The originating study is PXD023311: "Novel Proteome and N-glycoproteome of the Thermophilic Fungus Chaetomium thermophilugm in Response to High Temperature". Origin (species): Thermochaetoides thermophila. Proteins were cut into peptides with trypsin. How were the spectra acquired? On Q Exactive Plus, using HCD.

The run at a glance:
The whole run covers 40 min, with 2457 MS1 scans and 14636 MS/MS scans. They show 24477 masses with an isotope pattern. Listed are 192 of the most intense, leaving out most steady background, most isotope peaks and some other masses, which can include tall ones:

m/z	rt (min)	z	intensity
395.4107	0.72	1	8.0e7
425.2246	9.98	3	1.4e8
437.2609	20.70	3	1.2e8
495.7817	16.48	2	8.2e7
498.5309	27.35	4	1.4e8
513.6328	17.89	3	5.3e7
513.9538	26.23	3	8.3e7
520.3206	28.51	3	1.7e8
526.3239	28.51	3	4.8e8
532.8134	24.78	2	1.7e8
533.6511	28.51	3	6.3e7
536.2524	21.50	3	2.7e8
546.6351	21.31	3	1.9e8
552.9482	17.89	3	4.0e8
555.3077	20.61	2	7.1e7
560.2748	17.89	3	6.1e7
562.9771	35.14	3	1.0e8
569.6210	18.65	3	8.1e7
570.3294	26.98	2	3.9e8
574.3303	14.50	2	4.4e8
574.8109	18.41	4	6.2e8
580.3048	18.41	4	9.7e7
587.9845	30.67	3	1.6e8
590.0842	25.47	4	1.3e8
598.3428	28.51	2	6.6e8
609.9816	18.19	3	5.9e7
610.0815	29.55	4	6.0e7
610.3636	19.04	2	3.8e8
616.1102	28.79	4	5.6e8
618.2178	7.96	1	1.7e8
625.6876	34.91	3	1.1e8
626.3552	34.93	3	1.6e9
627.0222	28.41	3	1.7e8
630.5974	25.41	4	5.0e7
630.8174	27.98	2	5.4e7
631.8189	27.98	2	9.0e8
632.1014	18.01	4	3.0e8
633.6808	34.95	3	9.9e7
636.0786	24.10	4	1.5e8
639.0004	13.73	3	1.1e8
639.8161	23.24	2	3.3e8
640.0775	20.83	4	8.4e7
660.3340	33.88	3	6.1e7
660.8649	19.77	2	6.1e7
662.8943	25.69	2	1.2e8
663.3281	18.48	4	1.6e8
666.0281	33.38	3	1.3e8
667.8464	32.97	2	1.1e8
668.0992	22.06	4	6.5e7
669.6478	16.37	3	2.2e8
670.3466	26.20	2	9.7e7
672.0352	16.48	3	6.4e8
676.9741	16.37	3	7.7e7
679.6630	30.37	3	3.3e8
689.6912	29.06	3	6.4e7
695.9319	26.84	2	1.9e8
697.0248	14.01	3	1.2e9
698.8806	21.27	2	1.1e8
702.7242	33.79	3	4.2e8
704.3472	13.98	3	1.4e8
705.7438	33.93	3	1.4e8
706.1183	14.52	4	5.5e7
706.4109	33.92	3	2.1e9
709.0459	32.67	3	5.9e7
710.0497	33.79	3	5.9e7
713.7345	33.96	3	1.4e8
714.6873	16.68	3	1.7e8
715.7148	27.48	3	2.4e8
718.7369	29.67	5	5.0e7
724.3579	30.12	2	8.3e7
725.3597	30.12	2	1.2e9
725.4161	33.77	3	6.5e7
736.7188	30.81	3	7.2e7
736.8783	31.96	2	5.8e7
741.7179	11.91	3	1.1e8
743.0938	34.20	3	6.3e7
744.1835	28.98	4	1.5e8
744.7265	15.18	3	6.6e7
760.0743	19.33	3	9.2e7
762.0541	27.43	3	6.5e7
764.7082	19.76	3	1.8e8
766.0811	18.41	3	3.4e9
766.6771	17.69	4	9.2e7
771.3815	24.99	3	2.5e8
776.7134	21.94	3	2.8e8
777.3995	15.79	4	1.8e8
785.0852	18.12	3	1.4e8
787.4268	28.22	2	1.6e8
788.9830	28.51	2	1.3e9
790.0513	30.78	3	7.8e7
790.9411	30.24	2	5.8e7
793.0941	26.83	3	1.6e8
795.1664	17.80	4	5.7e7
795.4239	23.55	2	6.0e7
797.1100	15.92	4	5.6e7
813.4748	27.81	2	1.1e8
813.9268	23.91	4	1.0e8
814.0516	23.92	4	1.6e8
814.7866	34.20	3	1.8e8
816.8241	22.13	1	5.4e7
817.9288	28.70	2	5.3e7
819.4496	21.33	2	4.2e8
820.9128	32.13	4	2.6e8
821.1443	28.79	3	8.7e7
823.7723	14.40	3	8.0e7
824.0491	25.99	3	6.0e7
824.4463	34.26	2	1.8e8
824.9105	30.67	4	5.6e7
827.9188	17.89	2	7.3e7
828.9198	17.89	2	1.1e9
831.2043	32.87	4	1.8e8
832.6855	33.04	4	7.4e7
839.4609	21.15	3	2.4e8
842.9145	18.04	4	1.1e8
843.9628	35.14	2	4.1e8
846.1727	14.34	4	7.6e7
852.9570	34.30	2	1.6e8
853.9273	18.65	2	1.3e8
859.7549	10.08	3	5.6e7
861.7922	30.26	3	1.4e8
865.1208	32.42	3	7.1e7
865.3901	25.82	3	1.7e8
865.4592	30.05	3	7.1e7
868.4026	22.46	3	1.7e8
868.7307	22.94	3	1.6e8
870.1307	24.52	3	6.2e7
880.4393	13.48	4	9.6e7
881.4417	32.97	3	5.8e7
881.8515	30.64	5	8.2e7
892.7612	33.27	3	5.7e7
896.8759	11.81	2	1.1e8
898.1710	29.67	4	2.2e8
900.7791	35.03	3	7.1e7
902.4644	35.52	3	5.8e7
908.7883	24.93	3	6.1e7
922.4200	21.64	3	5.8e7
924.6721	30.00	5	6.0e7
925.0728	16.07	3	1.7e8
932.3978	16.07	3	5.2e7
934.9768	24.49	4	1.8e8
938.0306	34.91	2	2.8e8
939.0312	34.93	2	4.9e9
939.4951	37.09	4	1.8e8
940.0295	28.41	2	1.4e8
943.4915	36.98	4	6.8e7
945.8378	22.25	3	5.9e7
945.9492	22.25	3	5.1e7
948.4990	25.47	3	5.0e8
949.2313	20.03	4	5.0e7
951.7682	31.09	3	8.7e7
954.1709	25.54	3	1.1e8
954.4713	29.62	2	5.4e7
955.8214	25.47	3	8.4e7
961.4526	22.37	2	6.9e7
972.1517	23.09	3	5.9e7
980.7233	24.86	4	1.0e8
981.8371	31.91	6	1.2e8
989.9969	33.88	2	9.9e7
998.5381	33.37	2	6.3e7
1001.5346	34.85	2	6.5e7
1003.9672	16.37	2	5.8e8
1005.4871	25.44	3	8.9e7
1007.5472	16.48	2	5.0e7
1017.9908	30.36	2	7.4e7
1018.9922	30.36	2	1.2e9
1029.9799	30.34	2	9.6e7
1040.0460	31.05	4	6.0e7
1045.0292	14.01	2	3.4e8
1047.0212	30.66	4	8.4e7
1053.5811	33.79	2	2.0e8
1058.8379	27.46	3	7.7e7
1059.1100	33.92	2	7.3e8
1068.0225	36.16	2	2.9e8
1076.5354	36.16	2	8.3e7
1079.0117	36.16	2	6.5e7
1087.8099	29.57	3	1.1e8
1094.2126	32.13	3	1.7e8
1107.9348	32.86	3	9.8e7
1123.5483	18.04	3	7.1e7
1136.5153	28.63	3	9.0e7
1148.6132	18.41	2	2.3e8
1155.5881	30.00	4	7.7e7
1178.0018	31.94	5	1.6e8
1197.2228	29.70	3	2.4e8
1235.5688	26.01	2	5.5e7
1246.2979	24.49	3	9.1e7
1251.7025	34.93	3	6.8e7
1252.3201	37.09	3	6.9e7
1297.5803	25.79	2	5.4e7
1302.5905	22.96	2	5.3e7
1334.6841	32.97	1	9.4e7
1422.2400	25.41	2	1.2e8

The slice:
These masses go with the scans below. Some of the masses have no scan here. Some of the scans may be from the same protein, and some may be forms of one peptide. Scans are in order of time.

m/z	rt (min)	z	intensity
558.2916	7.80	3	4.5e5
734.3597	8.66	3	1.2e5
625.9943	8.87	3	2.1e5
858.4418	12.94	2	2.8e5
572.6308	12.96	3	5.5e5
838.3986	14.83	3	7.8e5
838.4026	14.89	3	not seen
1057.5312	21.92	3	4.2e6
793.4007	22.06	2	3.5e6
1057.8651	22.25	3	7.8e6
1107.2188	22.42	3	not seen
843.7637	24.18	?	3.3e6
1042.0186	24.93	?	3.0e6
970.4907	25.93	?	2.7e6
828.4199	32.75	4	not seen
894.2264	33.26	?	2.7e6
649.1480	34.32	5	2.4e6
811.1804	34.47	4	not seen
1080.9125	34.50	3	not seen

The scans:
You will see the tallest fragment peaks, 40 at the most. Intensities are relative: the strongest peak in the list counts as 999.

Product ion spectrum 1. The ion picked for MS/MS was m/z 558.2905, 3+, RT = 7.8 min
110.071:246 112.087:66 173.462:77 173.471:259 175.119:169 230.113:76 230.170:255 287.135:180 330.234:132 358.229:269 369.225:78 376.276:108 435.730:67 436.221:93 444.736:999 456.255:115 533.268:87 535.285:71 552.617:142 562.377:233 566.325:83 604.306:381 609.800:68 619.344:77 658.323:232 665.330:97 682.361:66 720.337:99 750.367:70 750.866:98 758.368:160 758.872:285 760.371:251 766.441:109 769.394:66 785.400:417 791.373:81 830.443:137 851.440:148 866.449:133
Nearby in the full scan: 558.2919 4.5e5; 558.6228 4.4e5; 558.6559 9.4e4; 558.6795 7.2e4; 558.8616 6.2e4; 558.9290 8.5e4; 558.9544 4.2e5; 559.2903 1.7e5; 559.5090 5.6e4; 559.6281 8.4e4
Possible identities:
  [TMT6plex]-QPSQDQRPTSSGR (prob. 90%)
Fragment matches: 175.119 [y1] | 604.306 [y6] | 444.736 [y8^2] | 609.800 [y11^2] | 658.323 [y12^2] | 358.229 [b1] | 785.400 [b5] | 535.285 [b7^2] | 435.730 [y8-H2O^2] | 436.221 [y8-NH3^2] | 330.234 [a1] | 552.617 [parent-NH3^3] | 112.087 [imm. R-NH3] | 230.170 [tag ion]

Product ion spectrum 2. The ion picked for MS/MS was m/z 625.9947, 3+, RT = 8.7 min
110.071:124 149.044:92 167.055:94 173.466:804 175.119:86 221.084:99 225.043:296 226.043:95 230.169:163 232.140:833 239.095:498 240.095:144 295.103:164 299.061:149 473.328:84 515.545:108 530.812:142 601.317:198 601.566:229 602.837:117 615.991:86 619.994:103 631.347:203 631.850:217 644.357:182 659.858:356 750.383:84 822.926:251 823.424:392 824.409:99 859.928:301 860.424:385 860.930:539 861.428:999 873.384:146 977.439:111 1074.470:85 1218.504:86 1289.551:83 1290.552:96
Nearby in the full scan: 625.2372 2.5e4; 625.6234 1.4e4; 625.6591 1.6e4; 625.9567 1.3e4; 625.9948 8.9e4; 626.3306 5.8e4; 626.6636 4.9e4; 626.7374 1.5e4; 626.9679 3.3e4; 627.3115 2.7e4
Possible identities:
  [TMT6plex]-K[TMT6plex]AGSGGSGGSGGPGGN[Deamidated]GR (prob. 99%)
Fragment matches: 175.119 [y1] | 232.140 [y2] | 873.384 [y11] | 1074.470 [y14] | 1218.504 [y16] | 1289.551 [y17] | 530.812 [b8^2] | 602.837 [b10^2] | 631.347 [b11^2] | 659.858 [b12^2] | 822.926 [b16^2] | 619.994 [parent-H2O^3] | 230.169 [tag ion] | 631.850 [b11^2+i] | 823.424 [b16^2+i] | 1290.552 [y17+i]

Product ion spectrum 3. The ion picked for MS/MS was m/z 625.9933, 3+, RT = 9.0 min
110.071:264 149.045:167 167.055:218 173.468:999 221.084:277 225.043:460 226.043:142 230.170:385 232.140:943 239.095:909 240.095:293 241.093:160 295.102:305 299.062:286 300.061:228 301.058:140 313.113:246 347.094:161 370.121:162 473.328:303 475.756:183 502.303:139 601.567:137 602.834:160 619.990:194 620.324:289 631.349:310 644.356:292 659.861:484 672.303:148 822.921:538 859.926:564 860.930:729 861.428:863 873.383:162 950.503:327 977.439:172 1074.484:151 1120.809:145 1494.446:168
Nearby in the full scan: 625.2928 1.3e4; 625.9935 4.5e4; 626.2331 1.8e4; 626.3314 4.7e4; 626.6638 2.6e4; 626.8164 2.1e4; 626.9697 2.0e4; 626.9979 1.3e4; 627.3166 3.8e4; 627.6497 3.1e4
Same precursor as scan 2 and at about the same time. Recurring here: that scan's b10^2, b11^2, b12^2, b16^2, y2 and y11.
Possible identities:
  [TMT6plex]-K[TMT6plex]AGSGGSGGSGGPGGN[Deamidated]GR (prob. 75%)
  anything else (prob. 25%)
Fragment matches: 232.140 [y2] | 672.303 [y8] | 873.383 [y11] | 502.303 [b7^2] | 602.834 [b10^2] | 631.349 [b11^2] | 659.861 [b12^2] | 822.921 [b16^2] | 619.990 [parent-H2O^3] | 620.324 [parent-NH3^3] | 230.170 [tag ion]

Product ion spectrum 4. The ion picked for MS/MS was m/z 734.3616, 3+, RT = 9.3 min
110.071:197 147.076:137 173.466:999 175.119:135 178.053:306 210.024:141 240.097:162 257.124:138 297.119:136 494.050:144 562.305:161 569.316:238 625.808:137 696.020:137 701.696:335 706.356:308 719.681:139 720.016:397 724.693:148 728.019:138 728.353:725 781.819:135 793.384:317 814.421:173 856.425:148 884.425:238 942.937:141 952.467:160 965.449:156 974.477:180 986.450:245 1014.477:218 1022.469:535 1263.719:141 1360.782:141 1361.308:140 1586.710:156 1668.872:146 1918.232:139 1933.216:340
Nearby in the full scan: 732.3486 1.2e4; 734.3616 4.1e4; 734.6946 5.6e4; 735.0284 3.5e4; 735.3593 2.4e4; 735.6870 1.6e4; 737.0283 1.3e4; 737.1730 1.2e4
Possible identities:
  [TMT6plex]-SSSASGSASGSSSTTSTNRPR (prob. 90%)
Fragment matches: 175.119 [y1] | 625.808 [y12^2] | 942.937 [y20^2] | 562.305 [b4] | 706.356 [b6] | 793.384 [b7] | 965.449 [b19^2] | 814.421 [y7-NH3] | 728.353 [parent-H2O^3]

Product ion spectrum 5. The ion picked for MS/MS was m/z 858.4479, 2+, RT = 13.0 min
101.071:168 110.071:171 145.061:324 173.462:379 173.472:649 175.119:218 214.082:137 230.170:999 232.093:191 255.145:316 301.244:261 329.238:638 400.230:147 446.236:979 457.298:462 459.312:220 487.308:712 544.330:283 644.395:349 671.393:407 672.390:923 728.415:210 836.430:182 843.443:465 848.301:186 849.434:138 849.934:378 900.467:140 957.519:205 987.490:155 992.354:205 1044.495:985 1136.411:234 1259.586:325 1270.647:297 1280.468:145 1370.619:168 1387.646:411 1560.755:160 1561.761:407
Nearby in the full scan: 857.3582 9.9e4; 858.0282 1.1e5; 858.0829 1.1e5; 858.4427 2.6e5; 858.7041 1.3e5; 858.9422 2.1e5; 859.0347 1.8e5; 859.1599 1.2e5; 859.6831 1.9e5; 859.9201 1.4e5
Possible identities:
  [TMT6plex]-VQSQPTSPTDSSPR (prob. 90%)
Fragment matches: 175.119 [y1] | 446.236 [y4] | 1044.495 [y10] | 1259.586 [y12] | 1387.646 [y13] | 329.238 [b1] | 457.298 [b2] | 544.330 [b3] | 672.390 [b4] | 957.519 [b7] | 1270.647 [b10] | 255.145 [y2-NH3] | 1370.619 [y13-NH3] | 301.244 [a1] | 644.395 [a4] | 849.434 [parent-H2O^2] | 849.934 [parent-NH3^2] | 101.071 [imm. Q] | 230.170 [tag ion]

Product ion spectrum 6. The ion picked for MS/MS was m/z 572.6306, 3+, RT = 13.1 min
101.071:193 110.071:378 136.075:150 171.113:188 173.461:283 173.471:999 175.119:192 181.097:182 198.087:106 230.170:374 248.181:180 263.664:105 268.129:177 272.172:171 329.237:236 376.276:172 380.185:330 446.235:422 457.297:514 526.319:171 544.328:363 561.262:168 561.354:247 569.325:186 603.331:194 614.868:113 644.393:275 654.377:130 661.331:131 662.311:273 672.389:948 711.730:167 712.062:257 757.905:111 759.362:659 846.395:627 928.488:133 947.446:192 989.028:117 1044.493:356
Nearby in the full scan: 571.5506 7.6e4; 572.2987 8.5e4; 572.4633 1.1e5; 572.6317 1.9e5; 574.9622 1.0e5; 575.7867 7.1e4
The same neutral mass as scan 5, at another charge and at about the same time. Shared peaks include scan 5's b1, b2, b3, b4, y1, y4 and y10.
Possible identities:
  [TMT6plex]-VQSQPTSPTDSSPR (prob. 99%)
Fragment matches: 175.119 [y1] | 272.172 [y2] | 446.235 [y4] | 561.262 [y5] | 662.311 [y6] | 759.362 [y7] | 380.185 [y7^2] | 846.395 [y8] | 947.446 [y9] | 1044.493 [y10] | 329.237 [b1] | 457.297 [b2] | 544.328 [b3] | 672.389 [b4] | 526.319 [b3-H2O] | 654.377 [b4-H2O] | 644.393 [a4] | 101.071 [imm. Q] | 230.170 [tag ion]

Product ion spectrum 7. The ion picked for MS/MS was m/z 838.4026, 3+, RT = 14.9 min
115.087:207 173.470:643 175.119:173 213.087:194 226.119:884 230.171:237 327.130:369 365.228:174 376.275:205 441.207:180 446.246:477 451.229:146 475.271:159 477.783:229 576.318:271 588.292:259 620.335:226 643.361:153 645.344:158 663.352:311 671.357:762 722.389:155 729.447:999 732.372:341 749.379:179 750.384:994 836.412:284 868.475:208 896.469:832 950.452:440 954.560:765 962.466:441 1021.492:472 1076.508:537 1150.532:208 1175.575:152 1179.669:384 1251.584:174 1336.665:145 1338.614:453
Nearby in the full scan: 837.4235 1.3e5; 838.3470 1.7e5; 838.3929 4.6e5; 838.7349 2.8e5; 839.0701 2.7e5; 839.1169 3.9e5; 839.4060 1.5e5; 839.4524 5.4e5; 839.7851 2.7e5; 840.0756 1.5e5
Possible identities:
  [TMT6plex]-SSATSSPDNVSTEANSETTTAAR (prob. 99%)
Fragment matches: 175.119 [y1] | 620.335 [y6] | 749.379 [y7] | 836.412 [y8] | 950.452 [y9] | 1021.492 [y10] | 1150.532 [y11] | 1251.584 [y12] | 1338.614 [y13] | 475.271 [b3] | 576.318 [b4] | 663.352 [b5] | 750.384 [b6] | 962.466 [b8] | 1076.508 [b9] | 1175.575 [b10] | 645.344 [b5-H2O] | 732.372 [b6-H2O] | 722.389 [a6] | 213.087 [PD internal] | 327.130 [PDN internal] | 230.171 [tag ion]

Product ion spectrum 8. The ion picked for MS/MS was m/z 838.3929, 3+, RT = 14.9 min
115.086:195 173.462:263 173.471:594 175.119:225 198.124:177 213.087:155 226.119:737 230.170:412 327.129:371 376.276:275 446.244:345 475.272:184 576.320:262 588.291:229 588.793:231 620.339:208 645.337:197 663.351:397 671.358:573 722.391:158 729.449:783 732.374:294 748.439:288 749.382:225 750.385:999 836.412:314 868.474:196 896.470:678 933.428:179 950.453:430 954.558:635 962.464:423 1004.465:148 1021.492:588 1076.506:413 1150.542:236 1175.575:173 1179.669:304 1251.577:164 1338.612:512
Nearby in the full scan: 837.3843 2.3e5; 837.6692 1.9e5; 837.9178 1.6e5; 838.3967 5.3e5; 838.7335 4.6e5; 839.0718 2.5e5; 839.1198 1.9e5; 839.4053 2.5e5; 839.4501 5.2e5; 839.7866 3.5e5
The same precursor as scan 7 and at about the same time. The peaks in common include that scan's y6, y7, y8, y9, y10, y11, y12 and y13.
Possible identities:
  [TMT6plex]-SSATSSPDNVSTEANSETTTAAR (prob. 99%)
Fragment matches: 175.119 [y1] | 620.339 [y6] | 749.382 [y7] | 836.412 [y8] | 950.453 [y9] | 1021.492 [y10] | 1150.542 [y11] | 1251.577 [y12] | 1338.612 [y13] | 475.272 [b3] | 576.320 [b4] | 663.351 [b5] | 750.385 [b6] | 962.464 [b8] | 1076.506 [b9] | 1175.575 [b10] | 933.428 [y9-NH3] | 1004.465 [y10-NH3] | 645.337 [b5-H2O] | 732.374 [b6-H2O] | 722.391 [a6] | 213.087 [PD internal] | 327.129 [PDN internal] | 230.170 [tag ion]

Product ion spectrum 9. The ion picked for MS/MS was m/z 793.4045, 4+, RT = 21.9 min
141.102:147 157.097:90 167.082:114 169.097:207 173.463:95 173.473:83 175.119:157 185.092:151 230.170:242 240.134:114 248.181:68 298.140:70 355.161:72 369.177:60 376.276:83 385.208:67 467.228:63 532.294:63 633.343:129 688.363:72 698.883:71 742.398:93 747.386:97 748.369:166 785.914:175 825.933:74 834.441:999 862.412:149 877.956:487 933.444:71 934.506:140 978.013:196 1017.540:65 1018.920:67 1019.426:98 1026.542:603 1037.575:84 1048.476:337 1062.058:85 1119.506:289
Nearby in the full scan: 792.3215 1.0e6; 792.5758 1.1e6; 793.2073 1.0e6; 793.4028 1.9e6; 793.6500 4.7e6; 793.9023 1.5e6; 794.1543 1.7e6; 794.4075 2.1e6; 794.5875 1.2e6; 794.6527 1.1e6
Possible identities:
  [TMT6plex]-TNSTN[Deamidated]NADAPSLSPSSGPSTPLRPSSIER (prob. 65%)
  [TMT6plex]-TNSTNN[Deamidated]ADAPSLSPSSGPSTPLRPSSIER (prob. 35%)
Same sequence; the site is what is uncertain.
Fragment matches, assuming the first: 175.119 [y1] | 688.363 [y6] | 698.883 [y13^2] | 742.398 [y14^2] | 785.914 [y15^2] | 834.441 [y16^2] | 877.956 [y17^2] | 934.506 [y18^2] | 978.013 [y19^2] | 1026.542 [y20^2] | 1062.058 [y21^2] | 532.294 [b3] | 633.343 [b4] | 748.369 [b5] | 862.412 [b6] | 933.444 [b7] | 1048.476 [b8] | 1119.506 [b9] | 1037.575 [y9-NH3] | 825.933 [y16-NH3^2] | 1017.540 [y20-H2O^2] | 141.102 [AP-CO internal] | 157.097 [PS-CO internal] | 167.082 [PS-H2O internal] | 169.097 [AP internal] | 185.092 [PS internal] | 355.161 [ADAP internal] | 385.208 [PSLS internal] | 230.170 [tag ion]

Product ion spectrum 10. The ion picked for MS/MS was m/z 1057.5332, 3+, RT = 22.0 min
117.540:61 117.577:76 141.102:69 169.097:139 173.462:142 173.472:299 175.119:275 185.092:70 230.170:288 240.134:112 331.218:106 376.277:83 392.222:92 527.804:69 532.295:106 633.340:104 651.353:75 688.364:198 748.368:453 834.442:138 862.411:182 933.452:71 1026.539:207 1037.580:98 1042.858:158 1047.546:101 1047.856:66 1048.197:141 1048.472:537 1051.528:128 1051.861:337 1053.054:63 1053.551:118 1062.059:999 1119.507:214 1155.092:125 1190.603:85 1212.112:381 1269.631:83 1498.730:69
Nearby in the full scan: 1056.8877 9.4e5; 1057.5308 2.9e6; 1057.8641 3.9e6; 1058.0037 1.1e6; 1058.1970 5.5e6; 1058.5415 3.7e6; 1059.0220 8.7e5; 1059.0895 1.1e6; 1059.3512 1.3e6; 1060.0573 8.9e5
Possible identities:
  [TMT6plex]-TNSTN[Deamidated]NADAPSLSPSSGPSTPLRPSSIER (prob. 90%)
Fragment matches: 175.119 [y1] | 688.364 [y6] | 527.804 [y9^2] | 834.442 [y16^2] | 1026.539 [y20^2] | 1062.059 [y21^2] | 1155.092 [y23^2] | 1212.112 [y24^2] | 1269.631 [y25^2] | 331.218 [b1] | 532.295 [b3] | 633.340 [b4] | 748.368 [b5] | 862.411 [b6] | 933.452 [b7] | 1048.472 [b8] | 1119.507 [b9] | 1498.730 [b28^2] | 1037.580 [y9-NH3] | 1053.054 [y21-H2O^2] | 1053.551 [y21-NH3^2] | 1051.528 [parent-H2O^3] | 1051.861 [parent-NH3^3] | 141.102 [AP-CO internal] | 169.097 [AP internal] | 185.092 [PS internal] | 230.170 [tag ion]

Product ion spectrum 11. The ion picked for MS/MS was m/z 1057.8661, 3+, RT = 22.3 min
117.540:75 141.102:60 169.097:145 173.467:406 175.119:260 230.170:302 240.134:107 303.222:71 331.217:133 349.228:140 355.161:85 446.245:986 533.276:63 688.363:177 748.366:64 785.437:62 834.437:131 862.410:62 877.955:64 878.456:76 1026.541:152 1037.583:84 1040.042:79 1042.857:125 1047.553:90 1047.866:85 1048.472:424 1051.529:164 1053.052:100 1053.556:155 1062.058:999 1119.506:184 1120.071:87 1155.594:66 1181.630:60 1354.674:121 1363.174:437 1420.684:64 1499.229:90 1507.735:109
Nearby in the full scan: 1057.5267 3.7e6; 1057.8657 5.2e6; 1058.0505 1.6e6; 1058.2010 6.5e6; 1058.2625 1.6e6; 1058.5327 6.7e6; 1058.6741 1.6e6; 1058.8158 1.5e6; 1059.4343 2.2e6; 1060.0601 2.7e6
Possible identities:
  [TMT6plex]-TN[Deamidated]STNNADAPSLSPSSGPSTPLRPSSIER with an M+1 precursor (prob. 90%)
Fragment matches: 175.119 [y1] | 688.363 [y6] | 834.437 [y16^2] | 877.955 [y17^2] | 1026.541 [y20^2] | 1062.058 [y21^2] | 1363.174 [y27^2] | 1420.684 [y28^2] | 331.217 [b1] | 446.245 [b2] | 533.276 [b3] | 748.366 [b5] | 862.410 [b6] | 1048.472 [b8] | 1119.506 [b9] | 1053.052 [y21-H2O^2] | 303.222 [a1] | 1051.529 [parent-H2O^3] | 141.102 [AP-CO internal] | 169.097 [AP internal] | 355.161 [ADAP internal] | 230.170 [tag ion] | 878.456 [y17^2+i] | 1053.556 [y21-H2O^2+i]

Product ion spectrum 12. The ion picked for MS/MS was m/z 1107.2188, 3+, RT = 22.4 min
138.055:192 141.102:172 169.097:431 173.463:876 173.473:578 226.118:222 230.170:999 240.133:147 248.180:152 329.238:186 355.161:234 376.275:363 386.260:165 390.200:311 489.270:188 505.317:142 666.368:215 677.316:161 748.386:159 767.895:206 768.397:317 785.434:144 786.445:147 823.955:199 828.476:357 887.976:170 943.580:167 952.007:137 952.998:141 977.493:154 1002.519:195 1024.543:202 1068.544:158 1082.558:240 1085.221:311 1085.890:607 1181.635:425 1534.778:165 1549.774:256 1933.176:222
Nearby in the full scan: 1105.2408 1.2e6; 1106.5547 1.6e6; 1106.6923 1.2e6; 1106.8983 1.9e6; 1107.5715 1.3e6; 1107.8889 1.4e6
Possible identities:
  [TMT6plex]-C[Carbamidomethyl]VPK[TMT6plex]PGSSLSSSEQTC[Carbamidomethyl]LTQ[Deamidated]C[Carbamidomethyl]M[Oxidation]EK[TMT6plex] with an M+1 precursor (prob. 85%)
  anything else (prob. 15%)
Fragment matches: 376.275 [y1] | 505.317 [y2] | 390.200 [b1] | 489.270 [b2] | 943.580 [b4] | 887.976 [b13^2] | 952.007 [b14^2] | 1002.519 [b15^2] | 748.386 [y4-CH4SO] | 230.170 [tag ion]

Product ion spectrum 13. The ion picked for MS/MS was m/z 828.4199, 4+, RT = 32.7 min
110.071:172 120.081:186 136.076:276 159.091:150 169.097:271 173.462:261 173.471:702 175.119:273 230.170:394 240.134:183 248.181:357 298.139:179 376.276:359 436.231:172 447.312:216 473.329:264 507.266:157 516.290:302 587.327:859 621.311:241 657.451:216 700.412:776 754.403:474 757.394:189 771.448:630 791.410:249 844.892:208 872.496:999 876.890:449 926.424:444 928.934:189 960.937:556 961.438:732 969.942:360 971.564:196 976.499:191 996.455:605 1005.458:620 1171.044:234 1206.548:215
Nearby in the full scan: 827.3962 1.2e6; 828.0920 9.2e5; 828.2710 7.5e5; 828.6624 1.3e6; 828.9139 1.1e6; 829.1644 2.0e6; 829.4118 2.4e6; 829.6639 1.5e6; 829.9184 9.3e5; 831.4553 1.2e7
Possible identities:
  [TMT6plex]-YM[Oxidation]LTPQEN[Deamidated]GHGYDVSAITNVTALAQNVR with an M+2 precursor (prob. 85%)
  anything else (prob. 15%)
Fragment matches: 175.119 [y1] | 516.290 [y4] | 587.327 [y5] | 700.412 [y6] | 771.448 [y7] | 872.496 [y8] | 971.564 [y9] | 754.403 [b4] | 876.890 [b13^2] | 926.424 [b14^2] | 969.942 [b15^2] | 1005.458 [b16^2] | 1206.548 [b8-NH3] | 960.937 [b15-H2O^2] | 961.438 [b15-NH3^2] | 996.455 [b16-H2O^2] | 110.071 [imm. H] | 136.076 [imm. Y] | 230.170 [tag ion]

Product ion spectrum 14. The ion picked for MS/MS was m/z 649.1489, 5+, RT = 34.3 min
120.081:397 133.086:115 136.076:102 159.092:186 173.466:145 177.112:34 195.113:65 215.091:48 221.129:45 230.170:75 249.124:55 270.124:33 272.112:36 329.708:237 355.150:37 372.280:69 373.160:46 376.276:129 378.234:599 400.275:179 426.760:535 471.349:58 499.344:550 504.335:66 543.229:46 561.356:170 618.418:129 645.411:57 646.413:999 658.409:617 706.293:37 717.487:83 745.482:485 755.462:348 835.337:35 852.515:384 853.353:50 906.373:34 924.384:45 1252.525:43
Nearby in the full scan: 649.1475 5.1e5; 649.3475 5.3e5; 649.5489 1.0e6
Possible identities:
  [TMT6plex]-GIVFVPN[Deamidated]GTTSYEATSWTFVPPPGQK[TMT6plex] with an M+2 precursor (prob. 70%)
  [TMT6plex]-GIVFVPNGTTSYEATSWTFVPPPGQK[TMT6plex] with an M+3 precursor (prob. 15%)
The 1 Da shift has two readings: isotope or deamidation.
Fragment matches, assuming the first: 376.276 [y1] | 504.335 [y2] | 561.356 [y3] | 658.409 [y4] | 329.708 [y4^2] | 755.462 [y5] | 378.234 [y5^2] | 852.515 [y6] | 426.760 [y6^2] | 400.275 [b2] | 499.344 [b3] | 646.413 [b4] | 745.482 [b5] | 372.280 [a2] | 471.349 [a3] | 618.418 [a4] | 717.487 [a5] | 195.113 [PP internal] | 221.129 [TF-CO internal] | 249.124 [TF internal] | 120.081 [imm. F] | 136.076 [imm. Y] | 159.092 [imm. W] | 230.170 [tag ion]

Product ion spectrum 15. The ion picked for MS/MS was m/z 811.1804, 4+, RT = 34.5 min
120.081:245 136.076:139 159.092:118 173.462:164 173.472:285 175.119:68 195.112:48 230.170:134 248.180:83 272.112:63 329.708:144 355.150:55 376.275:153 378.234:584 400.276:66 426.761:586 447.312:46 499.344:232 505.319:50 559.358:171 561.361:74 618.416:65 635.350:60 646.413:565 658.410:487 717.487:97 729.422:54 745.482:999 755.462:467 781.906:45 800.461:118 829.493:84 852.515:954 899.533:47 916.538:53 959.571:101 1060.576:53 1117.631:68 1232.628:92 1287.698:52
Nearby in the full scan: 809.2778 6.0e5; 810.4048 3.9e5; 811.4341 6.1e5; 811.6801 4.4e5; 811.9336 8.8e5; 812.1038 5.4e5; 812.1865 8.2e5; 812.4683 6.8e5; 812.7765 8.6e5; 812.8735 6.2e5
Possible identities:
  [TMT6plex]-GIVFVPN[Deamidated]GTTSYEATSWTFVPPPGQK[TMT6plex] with an M+2 precursor (prob. 85%)
  [TMT6plex]-GIVFVPNGTTSYEATSWTFVPPPGQK[TMT6plex] with an M+3 precursor (prob. 5%)
The 1 Da shift has two readings: isotope or deamidation.
Fragment matches, assuming the first: 376.275 [y1] | 561.361 [y3] | 658.410 [y4] | 329.708 [y4^2] | 755.462 [y5] | 378.234 [y5^2] | 852.515 [y6] | 426.761 [y6^2] | 400.276 [b2] | 499.344 [b3] | 646.413 [b4] | 745.482 [b5] | 618.416 [a4] | 717.487 [a5] | 195.112 [PP internal] | 120.081 [imm. F] | 136.076 [imm. Y] | 159.092 [imm. W] | 230.170 [tag ion]

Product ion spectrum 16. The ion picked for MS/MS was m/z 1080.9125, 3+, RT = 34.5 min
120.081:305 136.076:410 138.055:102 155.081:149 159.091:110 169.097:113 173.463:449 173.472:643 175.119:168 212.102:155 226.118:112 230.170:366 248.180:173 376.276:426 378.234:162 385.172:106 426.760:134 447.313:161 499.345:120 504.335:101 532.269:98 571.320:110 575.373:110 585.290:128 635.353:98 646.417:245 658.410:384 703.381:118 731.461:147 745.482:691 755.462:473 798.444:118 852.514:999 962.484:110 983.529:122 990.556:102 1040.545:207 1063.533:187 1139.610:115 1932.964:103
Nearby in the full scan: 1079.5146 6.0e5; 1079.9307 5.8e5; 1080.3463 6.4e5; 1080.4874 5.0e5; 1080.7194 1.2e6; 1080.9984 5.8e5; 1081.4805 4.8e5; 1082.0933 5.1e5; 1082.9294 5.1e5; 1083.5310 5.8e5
Possible identities:
  [TMT6plex]-GIVFVPNGTTSYEATSWTFVPPPGQK[TMT6plex] with an M+2 precursor (prob. 50%)
  [TMT6plex]-GIVFVPN[Deamidated]GTTSYEATSWTFVPPPGQK[TMT6plex] with an M+1 precursor (prob. 35%)
The 1 Da shift has two readings: isotope or deamidation.
Fragment matches, assuming the first: 376.276 [y1] | 504.335 [y2] | 658.410 [y4] | 755.462 [y5] | 378.234 [y5^2] | 852.514 [y6] | 426.760 [y6^2] | 499.345 [b3] | 646.417 [b4] | 745.482 [b5] | 155.081 [PG internal] | 212.102 [PN internal] | 120.081 [imm. F] | 136.076 [imm. Y] | 159.091 [imm. W] | 230.170 [tag ion]

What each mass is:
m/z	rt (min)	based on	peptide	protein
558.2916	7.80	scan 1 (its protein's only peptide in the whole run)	[TMT6plex]-QPSQDQRPTSSGR	C2H2-type domain-containing protein (G0S5X5) (rests on one peptide)
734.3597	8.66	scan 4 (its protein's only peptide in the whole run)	[TMT6plex]-SSSASGSASGSSSTTSTNRPR	Uncharacterized protein (G0S3Y5) (rests on one peptide)
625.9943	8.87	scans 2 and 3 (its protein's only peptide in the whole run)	[TMT6plex]-K[TMT6plex]AGSGGSGGSGGPGGN[Deamidated]GR	2'-phosphotransferase (G0S5Z5) (rests on one peptide)
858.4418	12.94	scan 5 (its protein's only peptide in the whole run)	[TMT6plex]-VQSQPTSPTDSSPR	Putative universal stress protein (G0SAI2) (rests on one peptide)
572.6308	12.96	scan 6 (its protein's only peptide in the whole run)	[TMT6plex]-VQSQPTSPTDSSPR	Putative universal stress protein (G0SAI2) (rests on one peptide)
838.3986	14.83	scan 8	[TMT6plex]-SSATSSPDNVSTEANSETTTAAR	Uncharacterized protein (G0SCI4)
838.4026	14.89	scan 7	[TMT6plex]-SSATSSPDNVSTEANSETTTAAR	Uncharacterized protein (G0SCI4)
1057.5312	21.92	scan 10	[TMT6plex]-TNSTN[Deamidated]NADAPSLSPSSGPSTPLRPSSIER	Uncharacterized protein (G0SCI4)
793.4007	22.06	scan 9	[TMT6plex]-TNSTN[Deamidated]NADAPSLSPSSGPSTPLRPSSIER (site uncertain)	Uncharacterized protein (G0SCI4)
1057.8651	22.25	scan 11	[TMT6plex]-TN[Deamidated]STNNADAPSLSPSSGPSTPLRPSSIER with an M+1 precursor	Uncharacterized protein (G0SCI4)
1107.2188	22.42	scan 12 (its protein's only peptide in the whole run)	[TMT6plex]-C[Carbamidomethyl]VPK[TMT6plex]PGSSLSSSEQTC[Carbamidomethyl]LTQ[Deamidated]C[Carbamidomethyl]M[Oxidation]EK[TMT6plex] with an M+1 precursor	Mitochondrial import inner membrane translocase subunit (G0S516) (rests on one peptide)
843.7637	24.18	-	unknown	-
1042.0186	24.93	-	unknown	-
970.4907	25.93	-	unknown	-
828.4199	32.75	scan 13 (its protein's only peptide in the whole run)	[TMT6plex]-YM[Oxidation]LTPQEN[Deamidated]GHGYDVSAITNVTALAQNVR with an M+2 precursor	Probable dipeptidyl-aminopeptidase B (G0SHR4) (rests on one peptide)
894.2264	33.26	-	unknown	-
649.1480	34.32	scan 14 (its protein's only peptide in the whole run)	[TMT6plex]-GIVFVPN[Deamidated]GTTSYEATSWTFVPPPGQK[TMT6plex] with an M+2 precursor (uncertain)	ER membrane protein complex subunit 1 (G0S1S9) (rests on one peptide)
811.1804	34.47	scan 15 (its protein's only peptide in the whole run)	[TMT6plex]-GIVFVPN[Deamidated]GTTSYEATSWTFVPPPGQK[TMT6plex] with an M+2 precursor	ER membrane protein complex subunit 1 (G0S1S9) (rests on one peptide)
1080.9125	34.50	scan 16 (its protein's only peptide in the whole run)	[TMT6plex]-GIVFVPNGTTSYEATSWTFVPPPGQK[TMT6plex] with an M+2 precursor (uncertain)	ER membrane protein complex subunit 1 (G0S1S9) (rests on one peptide)

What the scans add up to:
- Scans 7, 8, 9, 10 and 11: 2 peptides of Uncharacterized protein (CTHT_0057340, G0SCI4, Chaetomium thermophilum). These scans cover residues 54-82 and 97-119 of its 414 residues.